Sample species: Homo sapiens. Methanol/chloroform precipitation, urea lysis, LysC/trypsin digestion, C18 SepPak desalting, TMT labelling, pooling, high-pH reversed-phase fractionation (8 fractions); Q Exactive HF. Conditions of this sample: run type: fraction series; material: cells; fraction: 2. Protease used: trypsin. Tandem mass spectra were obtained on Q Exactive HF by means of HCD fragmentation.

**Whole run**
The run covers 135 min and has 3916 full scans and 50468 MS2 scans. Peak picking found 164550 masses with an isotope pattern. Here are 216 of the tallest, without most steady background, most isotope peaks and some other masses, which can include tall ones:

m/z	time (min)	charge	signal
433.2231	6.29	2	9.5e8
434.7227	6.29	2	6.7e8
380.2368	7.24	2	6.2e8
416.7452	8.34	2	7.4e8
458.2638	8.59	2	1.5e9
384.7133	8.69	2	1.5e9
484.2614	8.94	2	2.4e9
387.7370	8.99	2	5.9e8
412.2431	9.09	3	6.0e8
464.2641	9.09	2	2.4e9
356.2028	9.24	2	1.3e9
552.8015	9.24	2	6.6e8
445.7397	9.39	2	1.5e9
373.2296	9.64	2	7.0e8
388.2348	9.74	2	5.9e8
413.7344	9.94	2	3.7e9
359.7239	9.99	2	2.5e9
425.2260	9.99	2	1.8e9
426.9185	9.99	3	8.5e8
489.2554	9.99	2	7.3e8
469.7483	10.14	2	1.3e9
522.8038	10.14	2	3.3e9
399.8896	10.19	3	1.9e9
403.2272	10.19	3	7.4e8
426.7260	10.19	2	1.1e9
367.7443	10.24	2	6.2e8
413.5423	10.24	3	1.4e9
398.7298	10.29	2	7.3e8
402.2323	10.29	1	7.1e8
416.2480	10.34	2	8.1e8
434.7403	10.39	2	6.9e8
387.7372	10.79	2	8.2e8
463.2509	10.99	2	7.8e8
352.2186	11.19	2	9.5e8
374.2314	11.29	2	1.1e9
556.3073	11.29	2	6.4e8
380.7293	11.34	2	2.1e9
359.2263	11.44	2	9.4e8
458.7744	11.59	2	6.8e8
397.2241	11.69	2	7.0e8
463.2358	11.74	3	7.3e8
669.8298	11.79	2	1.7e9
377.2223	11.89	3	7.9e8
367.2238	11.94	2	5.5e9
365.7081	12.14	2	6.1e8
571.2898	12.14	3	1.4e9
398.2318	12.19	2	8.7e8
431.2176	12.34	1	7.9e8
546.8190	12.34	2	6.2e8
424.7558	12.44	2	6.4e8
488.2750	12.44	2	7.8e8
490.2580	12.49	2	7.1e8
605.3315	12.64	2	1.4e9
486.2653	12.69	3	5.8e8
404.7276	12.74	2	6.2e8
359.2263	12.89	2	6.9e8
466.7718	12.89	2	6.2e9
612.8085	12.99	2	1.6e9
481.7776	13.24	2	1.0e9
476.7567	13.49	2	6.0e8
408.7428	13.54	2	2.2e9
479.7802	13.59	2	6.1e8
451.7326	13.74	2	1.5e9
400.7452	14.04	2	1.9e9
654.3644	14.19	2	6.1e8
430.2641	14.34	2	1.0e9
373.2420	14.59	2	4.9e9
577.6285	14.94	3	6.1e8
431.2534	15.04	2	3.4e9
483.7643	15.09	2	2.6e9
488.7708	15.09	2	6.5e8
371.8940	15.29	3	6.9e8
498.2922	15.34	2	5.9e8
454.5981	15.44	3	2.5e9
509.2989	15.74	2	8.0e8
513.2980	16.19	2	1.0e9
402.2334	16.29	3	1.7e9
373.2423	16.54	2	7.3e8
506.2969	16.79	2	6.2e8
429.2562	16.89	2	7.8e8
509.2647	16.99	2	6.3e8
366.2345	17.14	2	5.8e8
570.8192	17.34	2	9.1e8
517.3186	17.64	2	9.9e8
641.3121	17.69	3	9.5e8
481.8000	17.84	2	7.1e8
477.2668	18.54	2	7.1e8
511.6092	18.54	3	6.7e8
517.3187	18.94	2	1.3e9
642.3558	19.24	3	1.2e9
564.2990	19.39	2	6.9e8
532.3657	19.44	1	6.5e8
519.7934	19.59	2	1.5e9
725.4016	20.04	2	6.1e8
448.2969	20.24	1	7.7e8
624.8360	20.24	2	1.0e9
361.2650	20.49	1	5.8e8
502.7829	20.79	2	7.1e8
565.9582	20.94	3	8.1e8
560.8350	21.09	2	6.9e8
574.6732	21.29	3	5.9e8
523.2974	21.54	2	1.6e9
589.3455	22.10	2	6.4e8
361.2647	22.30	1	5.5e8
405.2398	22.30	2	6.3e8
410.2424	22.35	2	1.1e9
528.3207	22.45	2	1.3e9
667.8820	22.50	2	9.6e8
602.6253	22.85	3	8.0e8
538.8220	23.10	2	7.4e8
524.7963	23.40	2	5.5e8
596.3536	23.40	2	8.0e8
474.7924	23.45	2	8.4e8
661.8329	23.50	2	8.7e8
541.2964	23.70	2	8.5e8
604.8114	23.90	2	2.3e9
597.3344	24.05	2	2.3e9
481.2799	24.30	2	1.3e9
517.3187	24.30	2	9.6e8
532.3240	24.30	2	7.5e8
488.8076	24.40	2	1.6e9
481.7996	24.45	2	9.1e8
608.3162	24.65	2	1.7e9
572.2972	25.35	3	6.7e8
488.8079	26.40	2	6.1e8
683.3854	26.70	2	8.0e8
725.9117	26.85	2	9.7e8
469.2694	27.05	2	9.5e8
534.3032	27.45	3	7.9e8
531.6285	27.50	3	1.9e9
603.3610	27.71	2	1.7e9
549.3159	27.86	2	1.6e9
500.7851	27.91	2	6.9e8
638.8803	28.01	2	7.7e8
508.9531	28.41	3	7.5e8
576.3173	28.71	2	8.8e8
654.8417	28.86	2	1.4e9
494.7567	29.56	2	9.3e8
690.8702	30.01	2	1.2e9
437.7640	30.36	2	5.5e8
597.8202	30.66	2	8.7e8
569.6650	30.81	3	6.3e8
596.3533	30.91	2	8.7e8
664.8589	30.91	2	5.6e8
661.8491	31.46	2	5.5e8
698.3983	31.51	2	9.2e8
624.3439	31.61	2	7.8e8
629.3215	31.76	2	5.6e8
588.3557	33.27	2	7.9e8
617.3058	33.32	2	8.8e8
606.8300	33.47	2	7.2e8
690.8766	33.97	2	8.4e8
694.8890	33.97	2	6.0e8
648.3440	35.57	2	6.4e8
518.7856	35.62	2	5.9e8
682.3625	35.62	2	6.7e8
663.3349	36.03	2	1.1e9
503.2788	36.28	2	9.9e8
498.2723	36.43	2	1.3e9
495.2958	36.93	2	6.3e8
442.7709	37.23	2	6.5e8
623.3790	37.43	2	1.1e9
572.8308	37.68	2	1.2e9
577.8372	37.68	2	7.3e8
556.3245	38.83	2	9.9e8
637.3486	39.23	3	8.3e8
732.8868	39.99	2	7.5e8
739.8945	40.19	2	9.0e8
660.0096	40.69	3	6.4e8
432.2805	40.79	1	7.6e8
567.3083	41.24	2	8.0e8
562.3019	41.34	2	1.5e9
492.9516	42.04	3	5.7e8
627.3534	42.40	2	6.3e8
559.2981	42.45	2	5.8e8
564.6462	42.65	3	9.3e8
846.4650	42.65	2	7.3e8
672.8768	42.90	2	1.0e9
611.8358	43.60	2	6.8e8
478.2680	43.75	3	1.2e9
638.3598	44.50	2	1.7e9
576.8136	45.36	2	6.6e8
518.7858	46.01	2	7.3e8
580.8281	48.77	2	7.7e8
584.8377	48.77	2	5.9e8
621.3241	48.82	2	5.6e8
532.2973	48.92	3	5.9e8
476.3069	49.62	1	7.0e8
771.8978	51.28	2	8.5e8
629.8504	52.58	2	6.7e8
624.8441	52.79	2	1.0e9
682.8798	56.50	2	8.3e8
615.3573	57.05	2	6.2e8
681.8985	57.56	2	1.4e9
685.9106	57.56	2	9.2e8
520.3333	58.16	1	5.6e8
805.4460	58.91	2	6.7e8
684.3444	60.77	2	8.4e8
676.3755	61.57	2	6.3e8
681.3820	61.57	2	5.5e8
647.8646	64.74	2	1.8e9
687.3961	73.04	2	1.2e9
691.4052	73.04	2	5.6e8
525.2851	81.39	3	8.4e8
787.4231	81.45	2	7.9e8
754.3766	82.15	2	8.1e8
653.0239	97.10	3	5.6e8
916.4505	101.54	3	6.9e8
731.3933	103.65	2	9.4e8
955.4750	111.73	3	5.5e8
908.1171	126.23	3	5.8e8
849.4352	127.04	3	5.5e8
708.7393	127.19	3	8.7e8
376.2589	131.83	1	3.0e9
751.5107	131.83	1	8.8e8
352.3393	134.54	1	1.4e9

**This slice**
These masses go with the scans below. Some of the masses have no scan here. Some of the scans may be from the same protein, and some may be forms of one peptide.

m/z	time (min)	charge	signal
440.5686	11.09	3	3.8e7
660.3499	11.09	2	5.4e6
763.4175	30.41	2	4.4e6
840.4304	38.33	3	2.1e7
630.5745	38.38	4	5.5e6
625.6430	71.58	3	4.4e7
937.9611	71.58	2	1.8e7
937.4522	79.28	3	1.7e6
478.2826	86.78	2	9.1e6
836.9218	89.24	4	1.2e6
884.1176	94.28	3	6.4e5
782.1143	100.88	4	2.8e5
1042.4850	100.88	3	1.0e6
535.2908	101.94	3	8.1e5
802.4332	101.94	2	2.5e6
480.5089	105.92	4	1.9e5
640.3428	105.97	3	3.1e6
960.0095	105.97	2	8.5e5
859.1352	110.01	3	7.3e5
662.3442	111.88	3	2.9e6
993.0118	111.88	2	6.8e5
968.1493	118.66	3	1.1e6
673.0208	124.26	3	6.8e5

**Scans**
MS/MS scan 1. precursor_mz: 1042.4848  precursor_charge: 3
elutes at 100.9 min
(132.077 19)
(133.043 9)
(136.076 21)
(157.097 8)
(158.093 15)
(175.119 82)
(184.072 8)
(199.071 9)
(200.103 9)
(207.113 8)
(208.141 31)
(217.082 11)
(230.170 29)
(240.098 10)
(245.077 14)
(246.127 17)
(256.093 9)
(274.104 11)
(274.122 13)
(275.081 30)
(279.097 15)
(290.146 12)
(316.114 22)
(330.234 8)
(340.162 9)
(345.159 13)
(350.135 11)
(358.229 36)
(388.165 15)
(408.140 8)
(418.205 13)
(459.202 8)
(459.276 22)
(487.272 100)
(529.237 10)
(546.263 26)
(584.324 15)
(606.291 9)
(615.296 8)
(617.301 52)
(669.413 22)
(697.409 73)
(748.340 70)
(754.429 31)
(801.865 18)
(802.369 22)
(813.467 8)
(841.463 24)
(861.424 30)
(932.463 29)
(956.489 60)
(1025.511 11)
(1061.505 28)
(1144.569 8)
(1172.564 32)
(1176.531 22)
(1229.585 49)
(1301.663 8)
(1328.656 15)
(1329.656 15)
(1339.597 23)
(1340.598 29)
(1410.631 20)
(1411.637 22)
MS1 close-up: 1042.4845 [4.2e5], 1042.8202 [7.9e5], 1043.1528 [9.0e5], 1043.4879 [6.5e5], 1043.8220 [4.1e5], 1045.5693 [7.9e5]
Matched peaks:
ion	m/z
y1	175.119
y2	290.146
y3	418.205
y4	546.263
y5	617.301
y6	748.340
y7	861.424
y8	932.463
y9	1061.505
y10	1176.531
y11	1339.597
y12	1410.631
b1	358.229
b2	487.272
b3	584.324
b4	697.409
b5	754.429
b6	841.463
b7	956.489
b9	1172.564
b10	1229.585
b11	1328.656
y1-NH3	158.093
y4-NH3	529.237
b8-H2O	1025.511
a1	330.234
a2	459.276
a4	669.413
a6	813.467
a9	1144.569
internal GV	157.097
internal SE-H2O	199.071
internal AQ	200.103
internal SE	217.082
internal DE	245.077
internal C[Carbamidomethyl]L-CO	246.127
internal SEG-H2O	256.093
internal SEG	274.104
internal C[Carbamidomethyl]L	274.122
internal NC[Carbamidomethyl]	275.081
internal YD	279.097
internal DEA	316.114
internal C[Carbamidomethyl]LA	345.159
internal AYD	350.135
internal NC[Carbamidomethyl]L	388.165
internal YDE	408.140
internal NC[Carbamidomethyl]LA	459.202
imm C(cam)	133.043
imm Y	136.076
whole tag	230.170
b11 isotope	1329.656
y11 isotope	1340.598
y12 isotope	1411.637
Top candidate: [TMT6plex]-QEPLGSDSEGVNC[Carbamidomethyl]LAYDEAIMAQQDR
Probability: 99%
From: Ubiquitin thioesterase OTUB1 (OTUB1, Q96FW1)

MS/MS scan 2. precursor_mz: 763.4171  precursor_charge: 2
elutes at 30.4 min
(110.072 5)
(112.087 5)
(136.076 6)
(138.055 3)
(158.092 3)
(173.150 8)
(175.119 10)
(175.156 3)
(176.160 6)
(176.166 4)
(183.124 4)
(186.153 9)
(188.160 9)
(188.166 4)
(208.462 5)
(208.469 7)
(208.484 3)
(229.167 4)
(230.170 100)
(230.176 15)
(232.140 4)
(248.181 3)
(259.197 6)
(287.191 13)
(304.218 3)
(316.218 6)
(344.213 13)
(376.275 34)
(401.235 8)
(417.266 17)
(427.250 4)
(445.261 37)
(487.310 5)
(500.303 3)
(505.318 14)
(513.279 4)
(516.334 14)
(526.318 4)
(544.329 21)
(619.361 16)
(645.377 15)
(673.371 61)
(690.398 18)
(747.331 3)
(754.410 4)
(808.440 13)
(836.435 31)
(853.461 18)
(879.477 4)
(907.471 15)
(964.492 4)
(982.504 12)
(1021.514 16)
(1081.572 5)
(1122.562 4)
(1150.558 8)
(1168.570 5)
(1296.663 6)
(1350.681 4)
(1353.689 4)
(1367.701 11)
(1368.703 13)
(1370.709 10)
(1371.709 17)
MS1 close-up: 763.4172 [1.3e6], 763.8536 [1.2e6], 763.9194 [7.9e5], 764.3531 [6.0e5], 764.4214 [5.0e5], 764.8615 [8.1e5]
Matched peaks:
ion	m/z
y1	376.275
y2	505.318
y3	619.361
y4	690.398
y5	853.461
y6	982.504
y7	1081.572
b1	287.191
b2	344.213
b3	445.261
b4	544.329
b5	673.371
b6	836.435
b7	907.471
b8	1021.514
b9	1150.558
y2-H2O	487.310
y6-H2O	964.492
b3-H2O	427.250
b4-H2O	526.318
a1	259.197
a2	316.218
a3	417.266
a4	516.334
a5	645.377
a6	808.440
a7	879.477
a9	1122.562
p-H2O++	754.410
imm Y	136.076
whole tag	230.170
Top candidate: [TMT6plex]-GGTVEYANEK[TMT6plex]
Probability: 99%
From: Piezo-type mechanosensitive ion channel component 1 (PIEZO1, Q92508)

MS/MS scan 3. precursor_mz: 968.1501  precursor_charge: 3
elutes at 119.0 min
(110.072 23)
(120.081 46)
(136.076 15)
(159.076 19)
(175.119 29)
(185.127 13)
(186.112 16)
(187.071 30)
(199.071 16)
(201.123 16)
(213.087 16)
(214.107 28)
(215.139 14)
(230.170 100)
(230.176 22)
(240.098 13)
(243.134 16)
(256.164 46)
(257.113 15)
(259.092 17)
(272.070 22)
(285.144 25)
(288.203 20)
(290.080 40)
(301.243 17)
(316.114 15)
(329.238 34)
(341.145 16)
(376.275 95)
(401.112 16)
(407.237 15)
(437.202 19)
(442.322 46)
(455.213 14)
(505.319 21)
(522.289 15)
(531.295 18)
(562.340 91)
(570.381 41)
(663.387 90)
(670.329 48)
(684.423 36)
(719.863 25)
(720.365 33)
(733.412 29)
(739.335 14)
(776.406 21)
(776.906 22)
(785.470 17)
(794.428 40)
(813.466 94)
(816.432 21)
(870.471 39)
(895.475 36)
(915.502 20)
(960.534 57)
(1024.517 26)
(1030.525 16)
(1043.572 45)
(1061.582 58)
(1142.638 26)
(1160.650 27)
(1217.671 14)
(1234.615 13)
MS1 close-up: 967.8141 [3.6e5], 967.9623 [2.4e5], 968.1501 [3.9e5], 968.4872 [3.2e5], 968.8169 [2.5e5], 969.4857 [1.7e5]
Matched peaks: none
Top candidate: no reliable match
A peptide near this m/z would explain some peaks: [TMT6plex]-VIQNEFTVGEEC[Carbamidomethyl]ELETMTGEK[TMT6plex] (3+), giving y1 376.275, b2 442.322, y2 505.319, y3 562.340, b3 570.381, y4 663.387, b4 684.423, y5 794.428, b5 813.466, y6 895.475, b6 960.534, y7 1024.517, b7 1061.582, b8 1160.650, b9 1217.671

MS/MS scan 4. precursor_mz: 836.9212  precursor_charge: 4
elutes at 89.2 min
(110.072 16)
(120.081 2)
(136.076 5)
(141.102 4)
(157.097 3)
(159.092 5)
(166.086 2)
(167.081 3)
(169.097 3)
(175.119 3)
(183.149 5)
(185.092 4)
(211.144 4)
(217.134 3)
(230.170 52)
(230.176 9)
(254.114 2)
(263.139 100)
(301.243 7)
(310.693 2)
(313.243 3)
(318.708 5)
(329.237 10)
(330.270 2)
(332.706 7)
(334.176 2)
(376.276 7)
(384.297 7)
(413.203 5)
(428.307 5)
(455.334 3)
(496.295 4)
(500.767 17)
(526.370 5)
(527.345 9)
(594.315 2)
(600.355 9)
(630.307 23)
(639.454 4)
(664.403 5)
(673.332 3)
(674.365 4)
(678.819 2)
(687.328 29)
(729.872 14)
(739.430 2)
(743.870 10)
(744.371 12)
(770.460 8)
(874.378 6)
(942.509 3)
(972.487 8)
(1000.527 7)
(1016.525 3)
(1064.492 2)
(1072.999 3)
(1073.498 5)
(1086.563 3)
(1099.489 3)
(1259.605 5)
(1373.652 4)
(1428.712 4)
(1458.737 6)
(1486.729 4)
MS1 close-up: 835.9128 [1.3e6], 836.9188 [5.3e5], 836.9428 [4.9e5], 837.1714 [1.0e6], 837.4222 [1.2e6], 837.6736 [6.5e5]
Matched peaks:
ion	m/z
y1	166.086
y2	263.139
y3	334.176
b1	329.237
b2	428.307
b4	600.355
b7	1000.527
b7++	500.767
b10	1259.605
b10++	630.307
b11	1373.652
b11++	687.328
b12	1486.729
b12++	743.870
b20++	1072.999
b5-NH3	739.430
b11-NH3++	678.819
b20-NH3++	1064.492
a1	301.243
a12	1458.737
internal PA-CO	141.102
internal VG	157.097
internal PS-H2O	167.081
internal PA	169.097
internal LP-CO	183.149
internal PS	185.092
internal LP	211.144
internal PLSD	413.203
imm F	120.081
whole tag	230.170
b12++ isotope	744.371
b20++ isotope	1073.498
Top candidate: [TMT6plex]-VVGDREN[Deamidated]GSDNLPSSAGSGDK[TMT6plex]PLSDPAPF
Probability: 40%
From: Tumor protein D54 (TPD52L2, O43399), if the peptide is right

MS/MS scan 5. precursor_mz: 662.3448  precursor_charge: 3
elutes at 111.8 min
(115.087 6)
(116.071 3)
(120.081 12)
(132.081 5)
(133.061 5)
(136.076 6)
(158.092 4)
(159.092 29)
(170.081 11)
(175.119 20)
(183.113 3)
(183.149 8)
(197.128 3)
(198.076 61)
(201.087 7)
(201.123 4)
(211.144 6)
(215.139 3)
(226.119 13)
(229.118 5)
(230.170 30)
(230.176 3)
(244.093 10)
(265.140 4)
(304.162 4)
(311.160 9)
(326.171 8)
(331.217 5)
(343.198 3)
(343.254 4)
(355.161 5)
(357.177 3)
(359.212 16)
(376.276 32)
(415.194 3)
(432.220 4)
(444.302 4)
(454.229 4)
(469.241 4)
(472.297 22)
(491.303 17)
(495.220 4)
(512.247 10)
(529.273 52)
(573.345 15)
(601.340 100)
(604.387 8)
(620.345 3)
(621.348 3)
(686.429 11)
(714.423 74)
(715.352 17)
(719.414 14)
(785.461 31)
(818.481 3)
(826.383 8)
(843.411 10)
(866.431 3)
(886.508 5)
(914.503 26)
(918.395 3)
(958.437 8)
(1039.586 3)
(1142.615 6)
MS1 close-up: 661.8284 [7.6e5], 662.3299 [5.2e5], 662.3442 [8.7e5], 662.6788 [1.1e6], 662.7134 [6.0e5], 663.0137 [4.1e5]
Matched peaks:
ion	m/z
y1	175.119
y2	304.162
y3	432.220
y4	529.273
y4++	265.140
y5	715.352
y6	843.411
y7	958.437
b1	359.212
b2	472.297
b3	601.340
b4	714.423
b5	785.461
b6	914.503
b8	1142.615
y1-NH3	158.092
y3-NH3	415.194
y4-NH3	512.247
y6-NH3	826.383
a1	331.217
a2	444.302
a3	573.345
a4	686.429
a6	886.508
internal AE	201.087
internal LD-CO	201.123
internal PQ	226.119
internal LD	229.118
internal DQ	244.093
internal PQE	355.161
internal LDQ	357.177
imm W	159.092
whole tag	230.170
Top candidate: [TMT6plex]-ELELAELDQWPQER
Probability: 99%
From: Piezo-type mechanosensitive ion channel component 1 (PIEZO1, Q92508)
Likely interfering peptide: [TMT6plex]-IEEIPLDQVDIDK[TMT6plex] (3+), giving y1 376.276, y2 491.303, y3 604.387, y4 719.414, y5 818.481, b7 1039.586

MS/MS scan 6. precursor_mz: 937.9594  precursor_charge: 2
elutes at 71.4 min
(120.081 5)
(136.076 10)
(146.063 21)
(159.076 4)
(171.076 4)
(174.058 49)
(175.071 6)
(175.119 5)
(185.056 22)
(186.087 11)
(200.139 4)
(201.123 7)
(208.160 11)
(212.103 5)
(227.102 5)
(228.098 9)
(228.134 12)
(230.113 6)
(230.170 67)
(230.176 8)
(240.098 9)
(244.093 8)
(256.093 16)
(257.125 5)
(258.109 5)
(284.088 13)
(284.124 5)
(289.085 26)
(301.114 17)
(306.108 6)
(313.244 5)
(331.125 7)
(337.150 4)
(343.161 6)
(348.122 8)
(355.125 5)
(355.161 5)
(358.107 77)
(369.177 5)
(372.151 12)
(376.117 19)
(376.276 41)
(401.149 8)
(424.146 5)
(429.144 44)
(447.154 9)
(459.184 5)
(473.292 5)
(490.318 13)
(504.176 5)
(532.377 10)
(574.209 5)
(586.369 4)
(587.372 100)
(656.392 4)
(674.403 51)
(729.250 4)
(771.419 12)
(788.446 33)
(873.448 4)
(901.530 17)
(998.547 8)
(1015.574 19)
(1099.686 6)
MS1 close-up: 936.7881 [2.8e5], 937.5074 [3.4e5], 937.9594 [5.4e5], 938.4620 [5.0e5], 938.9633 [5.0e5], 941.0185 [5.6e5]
Matched peaks:
ion	m/z
y1	376.276
y2	490.318
y3	587.372
y4	674.403
y5	788.446
y6	901.530
y7	1015.574
b1	174.058
b2	289.085
b3	376.117
b4	447.154
b5	504.176
y2-NH3	473.292
y4-H2O	656.392
y5-NH3	771.419
y7-NH3	998.547
b3-H2O	358.107
b4-H2O	429.144
b7-H2O	729.250
a1	146.063
a3	348.122
internal SA	159.076
internal GQ	186.087
internal IN-CO	200.139
internal PN	212.103
internal IN	228.134
internal QD	244.093
internal AGQ	257.125
internal GQD	301.114
internal DSAG	331.125
internal DIN	343.161
internal AGQD	372.151
whole tag	230.170
Top candidate: [Acetyl]-MDSAGQDINLNSPNK[TMT6plex]
Probability: 99%
From: Tumor protein D54 (TPD52L2, O43399)

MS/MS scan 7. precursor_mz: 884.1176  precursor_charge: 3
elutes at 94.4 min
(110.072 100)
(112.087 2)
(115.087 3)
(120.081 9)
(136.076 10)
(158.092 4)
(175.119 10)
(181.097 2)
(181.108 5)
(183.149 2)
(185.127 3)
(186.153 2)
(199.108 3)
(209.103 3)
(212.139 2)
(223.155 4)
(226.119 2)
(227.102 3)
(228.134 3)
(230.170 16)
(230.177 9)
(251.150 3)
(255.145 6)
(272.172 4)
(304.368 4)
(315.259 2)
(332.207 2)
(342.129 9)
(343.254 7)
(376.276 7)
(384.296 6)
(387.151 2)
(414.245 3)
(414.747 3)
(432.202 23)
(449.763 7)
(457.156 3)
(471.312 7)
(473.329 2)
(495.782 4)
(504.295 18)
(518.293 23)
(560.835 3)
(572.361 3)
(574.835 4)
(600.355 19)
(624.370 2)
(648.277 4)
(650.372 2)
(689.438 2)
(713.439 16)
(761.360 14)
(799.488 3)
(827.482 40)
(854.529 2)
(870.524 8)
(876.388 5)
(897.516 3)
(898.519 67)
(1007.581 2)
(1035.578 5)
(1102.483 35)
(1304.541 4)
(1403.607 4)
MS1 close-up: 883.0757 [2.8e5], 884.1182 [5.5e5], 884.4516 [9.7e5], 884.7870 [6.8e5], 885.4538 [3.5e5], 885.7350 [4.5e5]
Matched peaks:
ion	m/z
y1	175.119
y2	272.172
y3	432.202
y5	648.277
y6	761.360
y7	876.388
y9	1102.483
y11	1304.541
y12	1403.607
b1	343.254
b2	471.312
b3	600.355
b4	713.439
b5	827.482
b6	898.519
b7	1035.578
b7++	518.293
b8++	574.835
b9++	624.370
y1-NH3	158.092
y2-NH3	255.145
a1	315.259
a3	572.361
a5	799.488
a6	870.524
a7	1007.581
internal AH-CO	181.108
internal PE-CO	199.108
internal AH	209.103
internal HI-CO	223.155
internal PE	227.102
internal LN	228.134
internal HI	251.150
internal DPE	342.129
internal DPED	457.156
imm H	110.072
imm R-NH3	112.087
whole tag	230.170
Top candidate: [TMT6plex]-LQELNAHIVVSDPEDITDC[Carbamidomethyl]PR
Probability: 99%
From: Serine/threonine-protein kinase N2 (PKN2, Q16513)

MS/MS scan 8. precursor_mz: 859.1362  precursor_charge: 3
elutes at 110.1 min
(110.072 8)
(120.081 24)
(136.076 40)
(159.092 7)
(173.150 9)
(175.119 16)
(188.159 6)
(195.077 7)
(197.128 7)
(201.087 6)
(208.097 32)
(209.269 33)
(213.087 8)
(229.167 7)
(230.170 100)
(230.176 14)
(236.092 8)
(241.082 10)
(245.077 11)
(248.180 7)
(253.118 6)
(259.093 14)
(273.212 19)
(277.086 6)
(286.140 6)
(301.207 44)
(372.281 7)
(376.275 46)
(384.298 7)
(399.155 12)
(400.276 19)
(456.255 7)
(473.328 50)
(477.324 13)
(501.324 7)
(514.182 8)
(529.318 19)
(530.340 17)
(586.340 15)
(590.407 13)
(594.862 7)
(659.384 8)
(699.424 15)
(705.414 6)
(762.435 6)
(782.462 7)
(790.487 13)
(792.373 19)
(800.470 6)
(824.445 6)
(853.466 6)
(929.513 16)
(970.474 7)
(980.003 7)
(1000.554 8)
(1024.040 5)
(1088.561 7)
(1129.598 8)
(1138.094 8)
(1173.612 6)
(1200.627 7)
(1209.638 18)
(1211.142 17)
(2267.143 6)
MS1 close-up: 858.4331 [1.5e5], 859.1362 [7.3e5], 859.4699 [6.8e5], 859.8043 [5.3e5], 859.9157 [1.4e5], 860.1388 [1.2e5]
Matched peaks:
ion	m/z
y1	376.275
y2	477.324
y3	590.407
y5	790.487
y7++	530.340
y8++	594.862
y9++	659.384
y16++	1024.040
y17++	1088.561
y18++	1138.094
b1	301.207
b2	400.276
b3	529.318
b4	586.340
b5	699.424
b6	800.470
b7	929.513
b8	1000.554
b9	1129.598
b6-H2O	782.462
a1	273.212
a2	372.281
a3	501.324
p-NH3+++	853.466
internal VEG	286.140
whole tag	230.170
Top candidate: [TMT6plex]-AVEGLTEAEEEELRAELTK[TMT6plex]
Probability: 99%
From: Tumor protein D54 (TPD52L2, O43399)

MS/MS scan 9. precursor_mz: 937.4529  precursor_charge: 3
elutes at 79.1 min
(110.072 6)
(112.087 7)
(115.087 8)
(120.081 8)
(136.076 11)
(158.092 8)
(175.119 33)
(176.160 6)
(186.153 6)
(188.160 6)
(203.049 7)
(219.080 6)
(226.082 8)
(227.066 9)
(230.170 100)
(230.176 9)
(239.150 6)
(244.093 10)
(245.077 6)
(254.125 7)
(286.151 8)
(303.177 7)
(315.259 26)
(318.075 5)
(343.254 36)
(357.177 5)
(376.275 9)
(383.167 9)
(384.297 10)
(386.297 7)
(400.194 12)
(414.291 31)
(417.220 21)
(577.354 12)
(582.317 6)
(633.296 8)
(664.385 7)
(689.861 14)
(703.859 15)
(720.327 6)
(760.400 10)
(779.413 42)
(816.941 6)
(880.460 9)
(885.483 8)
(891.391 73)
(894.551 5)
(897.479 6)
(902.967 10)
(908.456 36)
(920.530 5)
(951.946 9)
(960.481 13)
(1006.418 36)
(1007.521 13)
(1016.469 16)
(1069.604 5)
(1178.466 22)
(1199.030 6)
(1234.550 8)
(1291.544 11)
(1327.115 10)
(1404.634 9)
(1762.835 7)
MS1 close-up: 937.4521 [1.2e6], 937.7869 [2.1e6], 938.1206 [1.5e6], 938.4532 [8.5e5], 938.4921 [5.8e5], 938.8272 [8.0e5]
Matched peaks:
ion	m/z
y1	175.119
y2	303.177
y3	417.220
y5	633.296
y6	720.327
y8	891.391
y9	1006.418
y11	1178.466
y12	1291.544
y13	1404.634
y17++	951.946
y18++	1016.469
y21++	1199.030
y22++	1234.550
b1	343.254
b2	414.291
b3	577.354
b4	664.385
b5	779.413
b6	908.456
b7	1007.521
b8++	582.317
b10++	703.859
b11++	760.400
b12++	816.941
b14++	902.967
b15++	960.481
y1-NH3	158.092
y2-NH3	286.151
y3-NH3	400.194
a1	315.259
a2	386.297
a6	880.460
internal NE-H2O	226.082
internal DE-H2O	227.066
internal NE	244.093
internal DE	245.077
internal NEL	357.177
imm R-NH3	112.087
imm Y	136.076
whole tag	230.170
Top candidate: [TMT6plex]-IAYSDEVRNELLGDDGNSSENQR
Probability: 99%
From: Vesicle transport through interaction with t-SNAREs homolog 1A (VTI1A, Q96AJ9)

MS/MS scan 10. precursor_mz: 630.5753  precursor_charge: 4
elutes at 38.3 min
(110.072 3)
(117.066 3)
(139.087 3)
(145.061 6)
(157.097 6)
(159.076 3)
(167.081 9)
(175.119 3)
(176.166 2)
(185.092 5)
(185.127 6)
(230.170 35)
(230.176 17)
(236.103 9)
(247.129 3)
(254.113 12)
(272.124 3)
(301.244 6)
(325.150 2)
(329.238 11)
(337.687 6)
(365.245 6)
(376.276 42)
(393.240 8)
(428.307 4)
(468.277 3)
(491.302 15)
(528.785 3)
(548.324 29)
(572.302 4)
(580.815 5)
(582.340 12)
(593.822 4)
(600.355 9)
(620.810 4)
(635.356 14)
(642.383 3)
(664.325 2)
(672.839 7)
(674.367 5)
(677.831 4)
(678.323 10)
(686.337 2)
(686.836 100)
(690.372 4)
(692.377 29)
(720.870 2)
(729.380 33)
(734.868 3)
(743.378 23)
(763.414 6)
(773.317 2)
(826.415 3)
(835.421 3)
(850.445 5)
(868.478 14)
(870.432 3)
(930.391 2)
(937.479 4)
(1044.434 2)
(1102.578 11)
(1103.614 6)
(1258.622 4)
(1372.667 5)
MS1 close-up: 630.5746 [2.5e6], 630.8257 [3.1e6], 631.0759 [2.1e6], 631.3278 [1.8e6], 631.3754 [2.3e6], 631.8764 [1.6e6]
Matched peaks:
ion	m/z
y1	376.276
y2	491.302
y3	548.324
y4	635.356
y5	692.377
y6	763.414
y7	850.445
y8	937.479
b1	329.238
b2	428.307
b4	600.355
b8++	528.785
b9++	572.302
b10	1258.622
b11	1372.667
b11++	686.836
b12++	743.378
b14++	835.421
y5-H2O	674.367
y5-H2O++	337.687
b4-H2O	582.340
b6-NH3	868.478
b10-H2O++	620.810
b11-H2O++	677.831
b11-NH3++	678.323
b12-NH3++	734.868
b14-H2O++	826.415
a1	301.244
internal GS-CO	117.066
internal GS	145.061
internal VG	157.097
internal SA	159.076
internal PS-H2O	167.081
internal PS	185.092
internal VGD	272.124
whole tag	230.170
Top candidate: [TMT6plex]-VVGDRENGSDNLPSSAGSGDK[TMT6plex]
Probability: 99%
From: Tumor protein D54 (TPD52L2, O43399)

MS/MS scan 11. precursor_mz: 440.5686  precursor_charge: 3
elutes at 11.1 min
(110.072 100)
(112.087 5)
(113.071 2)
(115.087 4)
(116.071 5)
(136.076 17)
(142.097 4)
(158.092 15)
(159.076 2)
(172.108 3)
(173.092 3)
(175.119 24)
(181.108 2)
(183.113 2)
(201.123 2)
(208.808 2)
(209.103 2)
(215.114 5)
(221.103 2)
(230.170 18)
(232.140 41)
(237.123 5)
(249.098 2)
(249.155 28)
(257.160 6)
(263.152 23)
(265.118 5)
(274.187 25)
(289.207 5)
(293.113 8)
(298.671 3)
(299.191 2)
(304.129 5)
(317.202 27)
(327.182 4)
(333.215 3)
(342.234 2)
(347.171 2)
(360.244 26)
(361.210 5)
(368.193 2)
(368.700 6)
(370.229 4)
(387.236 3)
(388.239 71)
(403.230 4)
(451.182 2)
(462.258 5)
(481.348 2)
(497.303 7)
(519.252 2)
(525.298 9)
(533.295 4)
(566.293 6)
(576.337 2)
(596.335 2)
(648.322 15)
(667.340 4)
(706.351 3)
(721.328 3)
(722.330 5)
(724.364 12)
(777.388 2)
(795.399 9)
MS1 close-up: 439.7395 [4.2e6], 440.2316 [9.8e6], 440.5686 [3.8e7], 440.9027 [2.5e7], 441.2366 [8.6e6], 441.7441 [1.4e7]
Matched peaks:
ion	m/z
y1	175.119
y2	274.187
y3	403.230
y4	566.293
y5	667.340
y6	724.364
y7	795.399
b1	317.202
b2	388.239
b3	525.298
b3++	263.152
b4	596.335
b4++	298.671
b5++	327.182
y1-NH3	158.092
y2-NH3	257.160
y6-H2O	706.351
y7-H2O	777.388
b2-H2O	370.229
b6-H2O++	368.700
a1	289.207
a2	360.244
a3	497.303
internal GT	159.076
internal AH-CO	181.108
internal AH	209.103
internal TY-CO	237.123
internal TY	265.118
internal YE	293.113
internal GTYE	451.182
imm H	110.072
imm R-NH3	112.087
imm Y	136.076
whole tag	230.170
Top candidate: [TMT6plex]-SAHAGTYEVR
Probability: 99%
From: Translocon-associated protein subunit delta (SSR4, P51571)

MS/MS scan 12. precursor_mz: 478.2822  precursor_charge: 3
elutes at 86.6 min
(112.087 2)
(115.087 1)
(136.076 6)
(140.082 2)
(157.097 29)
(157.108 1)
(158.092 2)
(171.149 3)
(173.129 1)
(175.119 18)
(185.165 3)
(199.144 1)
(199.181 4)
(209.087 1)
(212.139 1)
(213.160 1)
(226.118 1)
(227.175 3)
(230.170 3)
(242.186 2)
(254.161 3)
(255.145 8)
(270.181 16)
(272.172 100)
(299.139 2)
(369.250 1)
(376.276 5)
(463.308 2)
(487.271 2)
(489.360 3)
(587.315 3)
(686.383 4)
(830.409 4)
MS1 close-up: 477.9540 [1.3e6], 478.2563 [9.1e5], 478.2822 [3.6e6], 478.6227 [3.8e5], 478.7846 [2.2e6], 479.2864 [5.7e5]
Matched peaks: none
Top candidate: not identified

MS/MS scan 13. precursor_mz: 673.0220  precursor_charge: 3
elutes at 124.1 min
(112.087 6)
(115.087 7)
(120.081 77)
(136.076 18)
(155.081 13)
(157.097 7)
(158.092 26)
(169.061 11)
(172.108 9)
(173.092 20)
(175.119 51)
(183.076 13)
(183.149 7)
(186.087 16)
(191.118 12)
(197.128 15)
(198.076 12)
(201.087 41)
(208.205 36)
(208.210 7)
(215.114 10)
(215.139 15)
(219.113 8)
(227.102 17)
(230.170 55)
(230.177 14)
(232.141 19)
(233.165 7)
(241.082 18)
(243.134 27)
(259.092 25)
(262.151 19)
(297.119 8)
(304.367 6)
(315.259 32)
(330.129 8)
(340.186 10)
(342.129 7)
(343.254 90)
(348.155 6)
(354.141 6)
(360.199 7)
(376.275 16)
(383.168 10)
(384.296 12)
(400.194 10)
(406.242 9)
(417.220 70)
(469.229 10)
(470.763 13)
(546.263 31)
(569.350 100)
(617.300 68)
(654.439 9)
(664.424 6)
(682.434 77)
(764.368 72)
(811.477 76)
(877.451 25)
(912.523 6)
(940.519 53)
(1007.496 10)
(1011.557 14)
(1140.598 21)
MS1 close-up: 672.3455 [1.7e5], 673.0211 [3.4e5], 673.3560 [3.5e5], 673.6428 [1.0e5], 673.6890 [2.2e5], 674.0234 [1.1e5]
Matched peaks:
ion	m/z
y1	175.119
y2	232.141
y3	360.199
y4	417.220
y5	546.263
y6	617.300
y7	764.368
y8	877.451
b1	343.254
b3	569.350
b4	682.434
b5	811.477
b6	940.519
b7	1011.557
b8	1140.598
y1-NH3	158.092
y2-NH3	215.114
y4-NH3	400.194
b4-H2O	664.424
a1	315.259
a4	654.439
a6	912.523
internal EA-CO	173.092
internal EA-H2O	183.076
internal GQ	186.087
internal FA-CO	191.118
internal EA	201.087
internal EL-CO	215.139
internal FA	219.113
internal PE	227.102
internal EE-H2O	241.082
internal EL	243.134
internal EE	259.092
internal EEA	330.129
internal PEL	340.186
internal FAE	348.155
internal PELE	469.229
imm R-NH3	112.087
imm F	120.081
whole tag	230.170
Top candidate: [TMT6plex]-IPELEEAELFAEGQGR
Probability: 99%
From: Piezo-type mechanosensitive ion channel component 1 (PIEZO1, Q92508)

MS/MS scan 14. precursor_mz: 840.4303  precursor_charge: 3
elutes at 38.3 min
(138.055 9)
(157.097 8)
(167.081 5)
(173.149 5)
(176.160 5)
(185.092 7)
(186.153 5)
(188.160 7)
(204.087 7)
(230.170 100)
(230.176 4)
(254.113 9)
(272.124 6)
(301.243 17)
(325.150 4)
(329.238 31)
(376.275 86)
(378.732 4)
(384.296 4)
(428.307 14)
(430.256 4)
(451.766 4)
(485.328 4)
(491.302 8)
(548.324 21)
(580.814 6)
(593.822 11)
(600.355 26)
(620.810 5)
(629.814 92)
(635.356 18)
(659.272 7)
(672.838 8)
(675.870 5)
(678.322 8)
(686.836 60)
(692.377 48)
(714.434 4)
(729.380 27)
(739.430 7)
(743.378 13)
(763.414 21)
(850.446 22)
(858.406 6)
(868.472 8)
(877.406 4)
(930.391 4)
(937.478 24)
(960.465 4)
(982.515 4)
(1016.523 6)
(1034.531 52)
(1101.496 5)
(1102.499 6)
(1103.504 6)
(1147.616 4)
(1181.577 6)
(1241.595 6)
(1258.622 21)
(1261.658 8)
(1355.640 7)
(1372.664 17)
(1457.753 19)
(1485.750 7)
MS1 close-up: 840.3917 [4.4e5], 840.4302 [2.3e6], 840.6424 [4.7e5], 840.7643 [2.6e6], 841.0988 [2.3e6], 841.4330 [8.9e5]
The same neutral mass as scan 10, at another charge and at about the same time. Recurring here: scan 10's y1, y2, y3, y4, y5, y6, y7 and y8.
Matched peaks:
ion	m/z
y1	376.275
y2	491.302
y3	548.324
y4	635.356
y5	692.377
y6	763.414
y7	850.446
y8	937.478
y9	1034.531
y10	1147.616
y11	1261.658
y17++	960.465
b1	329.238
b2	428.307
b3	485.328
b4	600.355
b5++	378.732
b10	1258.622
b10++	629.814
b11	1372.664
b11++	686.836
b12	1485.750
b12++	743.378
y9-H2O	1016.523
b5-NH3	739.430
b6-NH3	868.472
b7-NH3	982.515
b10-NH3	1241.595
b10-H2O++	620.810
b11-NH3	1355.640
b11-NH3++	678.322
a1	301.243
a12	1457.753
internal VG	157.097
internal PS-H2O	167.081
internal PS	185.092
internal VGD	272.124
whole tag	230.170
Top candidate: [TMT6plex]-VVGDRENGSDNLPSSAGSGDK[TMT6plex]
Probability: 99%
From: Tumor protein D54 (TPD52L2, O43399)

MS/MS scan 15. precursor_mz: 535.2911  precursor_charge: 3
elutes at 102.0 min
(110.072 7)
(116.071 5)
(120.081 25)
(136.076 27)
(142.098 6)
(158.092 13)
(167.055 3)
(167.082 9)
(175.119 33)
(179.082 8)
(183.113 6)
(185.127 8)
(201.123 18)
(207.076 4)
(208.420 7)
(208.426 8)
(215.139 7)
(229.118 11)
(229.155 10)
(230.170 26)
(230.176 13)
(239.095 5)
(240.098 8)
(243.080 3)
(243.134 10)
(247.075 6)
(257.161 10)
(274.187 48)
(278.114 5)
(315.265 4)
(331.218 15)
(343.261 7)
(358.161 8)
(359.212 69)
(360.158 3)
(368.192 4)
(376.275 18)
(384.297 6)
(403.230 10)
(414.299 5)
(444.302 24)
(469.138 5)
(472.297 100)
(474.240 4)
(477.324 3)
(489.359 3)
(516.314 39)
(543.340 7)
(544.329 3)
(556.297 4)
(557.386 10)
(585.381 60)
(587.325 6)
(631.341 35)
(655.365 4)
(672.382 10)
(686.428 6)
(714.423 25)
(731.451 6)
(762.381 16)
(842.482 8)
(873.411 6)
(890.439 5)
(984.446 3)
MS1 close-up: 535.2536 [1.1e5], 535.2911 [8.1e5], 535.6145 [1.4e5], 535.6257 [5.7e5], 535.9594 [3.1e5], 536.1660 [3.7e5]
Matched peaks:
ion	m/z
y1	175.119
y2	274.187
y3	403.230
y4	516.314
y5	631.341
y6	762.381
y7	890.439
b1	359.212
b2	472.297
b3	585.381
b4	714.423
b5	842.482
y1-NH3	158.092
y2-NH3	257.161
y7-NH3	873.411
a1	331.218
a2	444.302
a3	557.386
a4	686.428
internal DL-CO	201.123
internal LE-CO	215.139
internal DL	229.118
internal LE	243.134
internal MD	247.075
internal DLE	358.161
internal MDL	360.158
whole tag	230.170
Top candidate: [TMT6plex]-ELLEQMDLEVR
Probability: 99%
From: Vesicle transport through interaction with t-SNAREs homolog 1A (VTI1A, Q96AJ9)

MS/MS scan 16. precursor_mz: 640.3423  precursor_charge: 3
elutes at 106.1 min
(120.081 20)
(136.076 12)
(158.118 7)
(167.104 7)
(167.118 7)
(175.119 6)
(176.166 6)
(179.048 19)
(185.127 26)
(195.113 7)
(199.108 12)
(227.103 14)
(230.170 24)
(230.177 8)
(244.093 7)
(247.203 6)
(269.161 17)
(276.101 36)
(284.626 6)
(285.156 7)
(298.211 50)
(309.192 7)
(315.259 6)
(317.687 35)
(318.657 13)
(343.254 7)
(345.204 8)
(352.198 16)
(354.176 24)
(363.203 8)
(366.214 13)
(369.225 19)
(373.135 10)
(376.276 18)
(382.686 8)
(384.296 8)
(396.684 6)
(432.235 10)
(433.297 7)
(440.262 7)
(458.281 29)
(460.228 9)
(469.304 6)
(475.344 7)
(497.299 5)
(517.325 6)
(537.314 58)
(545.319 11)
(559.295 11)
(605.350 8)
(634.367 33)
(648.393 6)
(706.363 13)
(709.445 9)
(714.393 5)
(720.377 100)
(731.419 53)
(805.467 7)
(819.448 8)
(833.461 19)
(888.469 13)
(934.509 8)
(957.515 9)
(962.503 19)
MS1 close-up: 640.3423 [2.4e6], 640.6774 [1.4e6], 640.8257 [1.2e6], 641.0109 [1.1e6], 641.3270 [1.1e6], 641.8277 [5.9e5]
Matched peaks:
ion	m/z
y1	175.119
y3	369.225
y4	440.262
y5	537.314
y5++	269.161
y6	634.367
y6++	317.687
y7	731.419
y7++	366.214
y9	957.515
b1	343.254
b2	458.281
b3	605.350
b4	720.377
b5	833.461
b6	962.503
y3-NH3	352.198
y7-NH3	714.393
a1	315.259
a5	805.467
a6	934.509
internal PP-CO	167.118
internal PP	195.113
internal EP-CO	199.108
internal EP	227.103
internal PPPA	363.203
imm F	120.081
whole tag	230.170
Top candidate: [TMT6plex]-LDFDLEPEPPPAPPR
Probability: 99%
From: Serine/threonine-protein kinase N2 (PKN2, Q16513)

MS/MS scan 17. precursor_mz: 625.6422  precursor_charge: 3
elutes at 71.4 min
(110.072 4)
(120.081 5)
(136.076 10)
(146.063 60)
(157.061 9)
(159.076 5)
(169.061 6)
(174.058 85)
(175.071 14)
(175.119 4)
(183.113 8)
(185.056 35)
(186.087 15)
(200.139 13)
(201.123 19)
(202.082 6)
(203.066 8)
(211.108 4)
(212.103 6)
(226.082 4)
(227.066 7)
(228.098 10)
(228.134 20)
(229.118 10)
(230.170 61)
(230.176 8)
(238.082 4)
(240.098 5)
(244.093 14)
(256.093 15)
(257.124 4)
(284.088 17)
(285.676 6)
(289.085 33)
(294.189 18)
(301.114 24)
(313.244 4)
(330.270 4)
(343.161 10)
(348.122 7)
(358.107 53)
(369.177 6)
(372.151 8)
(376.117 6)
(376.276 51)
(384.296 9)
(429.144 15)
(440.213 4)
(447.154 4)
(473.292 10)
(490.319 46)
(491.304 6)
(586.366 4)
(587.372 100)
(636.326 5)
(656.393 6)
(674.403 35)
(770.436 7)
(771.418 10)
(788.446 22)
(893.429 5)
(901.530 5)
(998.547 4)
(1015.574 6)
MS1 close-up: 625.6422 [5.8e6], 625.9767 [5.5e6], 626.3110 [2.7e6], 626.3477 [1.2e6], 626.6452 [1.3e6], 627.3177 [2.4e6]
The same neutral mass as scan 6, in a different charge state and at about the same time. Shared peaks include scan 6's b4, y1, y2, y3, y4, y5, y6 and y7.
Matched peaks:
ion	m/z
y1	376.276
y2	490.319
y3	587.372
y3++	294.189
y4	674.403
y5	788.446
y6	901.530
y7	1015.574
b1	174.058
b2	289.085
b3	376.117
b4	447.154
y2-NH3	473.292
y3-NH3++	285.676
y4-H2O	656.393
y5-H2O	770.436
y5-NH3	771.418
y7-NH3	998.547
b3-H2O	358.107
b4-H2O	429.144
a1	146.063
a3	348.122
internal SA	159.076
internal DS-CO	175.071
internal DS-H2O	185.056
internal GQ	186.087
internal IN-CO	200.139
internal DI-CO	201.123
internal NS	202.082
internal DS	203.066
internal PN	212.103
internal IN	228.134
internal DI	229.118
internal QD	244.093
internal AGQ	257.124
internal GQD	301.114
internal DIN	343.161
internal AGQD	372.151
whole tag	230.170
Top candidate: [Acetyl]-MDSAGQDINLNSPNK[TMT6plex]
Probability: 99%
From: Tumor protein D54 (TPD52L2, O43399)

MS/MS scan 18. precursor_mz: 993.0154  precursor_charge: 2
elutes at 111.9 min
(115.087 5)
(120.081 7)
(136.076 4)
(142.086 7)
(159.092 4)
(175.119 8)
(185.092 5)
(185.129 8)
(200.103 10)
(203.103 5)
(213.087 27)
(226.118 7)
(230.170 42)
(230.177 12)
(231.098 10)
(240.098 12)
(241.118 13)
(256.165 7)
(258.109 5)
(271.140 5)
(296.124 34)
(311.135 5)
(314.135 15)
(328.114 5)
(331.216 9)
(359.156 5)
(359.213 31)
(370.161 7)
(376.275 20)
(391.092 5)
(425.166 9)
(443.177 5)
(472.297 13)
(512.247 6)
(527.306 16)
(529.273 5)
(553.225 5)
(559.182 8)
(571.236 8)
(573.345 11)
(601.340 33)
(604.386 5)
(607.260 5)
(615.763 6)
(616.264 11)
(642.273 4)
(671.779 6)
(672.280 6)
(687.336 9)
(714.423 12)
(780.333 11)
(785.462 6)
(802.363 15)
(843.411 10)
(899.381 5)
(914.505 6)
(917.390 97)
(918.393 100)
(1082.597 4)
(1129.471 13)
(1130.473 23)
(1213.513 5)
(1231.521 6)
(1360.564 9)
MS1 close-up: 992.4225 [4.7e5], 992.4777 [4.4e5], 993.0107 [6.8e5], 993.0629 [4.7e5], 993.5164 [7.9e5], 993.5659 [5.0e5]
Same neutral mass as scan 5, in a different charge state and at about the same time. Shared peaks include that scan's b2, b3, b4, b5, b6, y1, y4 and y6.
Matched peaks:
ion	m/z
y1	175.119
y4	529.273
y6	843.411
b1	359.213
b2	472.297
b3	601.340
b4	714.423
b5	785.462
b6	914.505
y4-NH3	512.247
a1	331.216
a3	573.345
imm W	159.092
whole tag	230.170
Top candidate: [TMT6plex]-ELELAELDQWPQER
Probability: 99%
From: Piezo-type mechanosensitive ion channel component 1 (PIEZO1, Q92508)

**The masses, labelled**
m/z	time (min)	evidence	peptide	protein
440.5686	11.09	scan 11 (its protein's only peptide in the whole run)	[TMT6plex]-SAHAGTYEVR	SSR4 (rests on one peptide)
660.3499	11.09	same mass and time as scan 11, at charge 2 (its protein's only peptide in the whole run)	[TMT6plex]-SAHAGTYEVR	SSR4 (rests on one peptide)
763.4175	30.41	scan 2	[TMT6plex]-GGTVEYANEK[TMT6plex]	PIEZO1
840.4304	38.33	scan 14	[TMT6plex]-VVGDRENGSDNLPSSAGSGDK[TMT6plex]	TPD52L2
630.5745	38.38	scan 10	[TMT6plex]-VVGDRENGSDNLPSSAGSGDK[TMT6plex]	TPD52L2
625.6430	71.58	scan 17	[Acetyl]-MDSAGQDINLNSPNK[TMT6plex]	TPD52L2
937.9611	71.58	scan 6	[Acetyl]-MDSAGQDINLNSPNK[TMT6plex]	TPD52L2
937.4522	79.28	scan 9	[TMT6plex]-IAYSDEVRNELLGDDGNSSENQR	VTI1A
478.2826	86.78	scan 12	no label	-
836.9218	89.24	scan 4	[TMT6plex]-VVGDREN[Deamidated]GSDNLPSSAGSGDK[TMT6plex]PLSDPAPF (only a guess)	TPD52L2, if the peptide is right
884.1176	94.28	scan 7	[TMT6plex]-LQELNAHIVVSDPEDITDC[Carbamidomethyl]PR	PKN2
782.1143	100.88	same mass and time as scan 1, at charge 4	[TMT6plex]-QEPLGSDSEGVNC[Carbamidomethyl]LAYDEAIMAQQDR	OTUB1
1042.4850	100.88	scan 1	[TMT6plex]-QEPLGSDSEGVNC[Carbamidomethyl]LAYDEAIMAQQDR	OTUB1
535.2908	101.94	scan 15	[TMT6plex]-ELLEQMDLEVR	VTI1A
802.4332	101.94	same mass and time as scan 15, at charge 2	[TMT6plex]-ELLEQMDLEVR	VTI1A
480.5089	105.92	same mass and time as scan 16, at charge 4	[TMT6plex]-LDFDLEPEPPPAPPR	PKN2
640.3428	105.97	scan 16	[TMT6plex]-LDFDLEPEPPPAPPR	PKN2
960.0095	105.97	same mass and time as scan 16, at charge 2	[TMT6plex]-LDFDLEPEPPPAPPR	PKN2
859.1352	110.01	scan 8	[TMT6plex]-AVEGLTEAEEEELRAELTK[TMT6plex]	TPD52L2
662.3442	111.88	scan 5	[TMT6plex]-ELELAELDQWPQER	PIEZO1
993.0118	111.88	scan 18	[TMT6plex]-ELELAELDQWPQER	PIEZO1
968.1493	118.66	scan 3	no label	-
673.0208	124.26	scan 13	[TMT6plex]-IPELEEAELFAEGQGR	PIEZO1

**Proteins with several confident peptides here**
- Scans 2, 5, 13 and 18: 3 peptides of Piezo-type mechanosensitive ion channel component 1 (PIEZO1, Q92508). These scans cover residues 352-365, 1656-1671 and 2314-2323 of its 2521 residues.
- Scans 6, 8, 10, 14 and 17: 3 peptides of Tumor protein D54 (TPD52L2, O43399). These scans cover residues 1-15, 37-55 and 178-198 of its 206 residues. Scan 4 may belong here too.
- Scans 7 and 16: 2 peptides of Serine/threonine-protein kinase N2 (PKN2, Q16513). These scans cover residues 100-120 and 566-580 of its 984 residues.
- Scans 9 and 15: 2 peptides of Vesicle transport through interaction with t-SNAREs homolog 1A (VTI1A, Q96AJ9). These scans cover residues 50-60 and 93-115 of its 217 residues.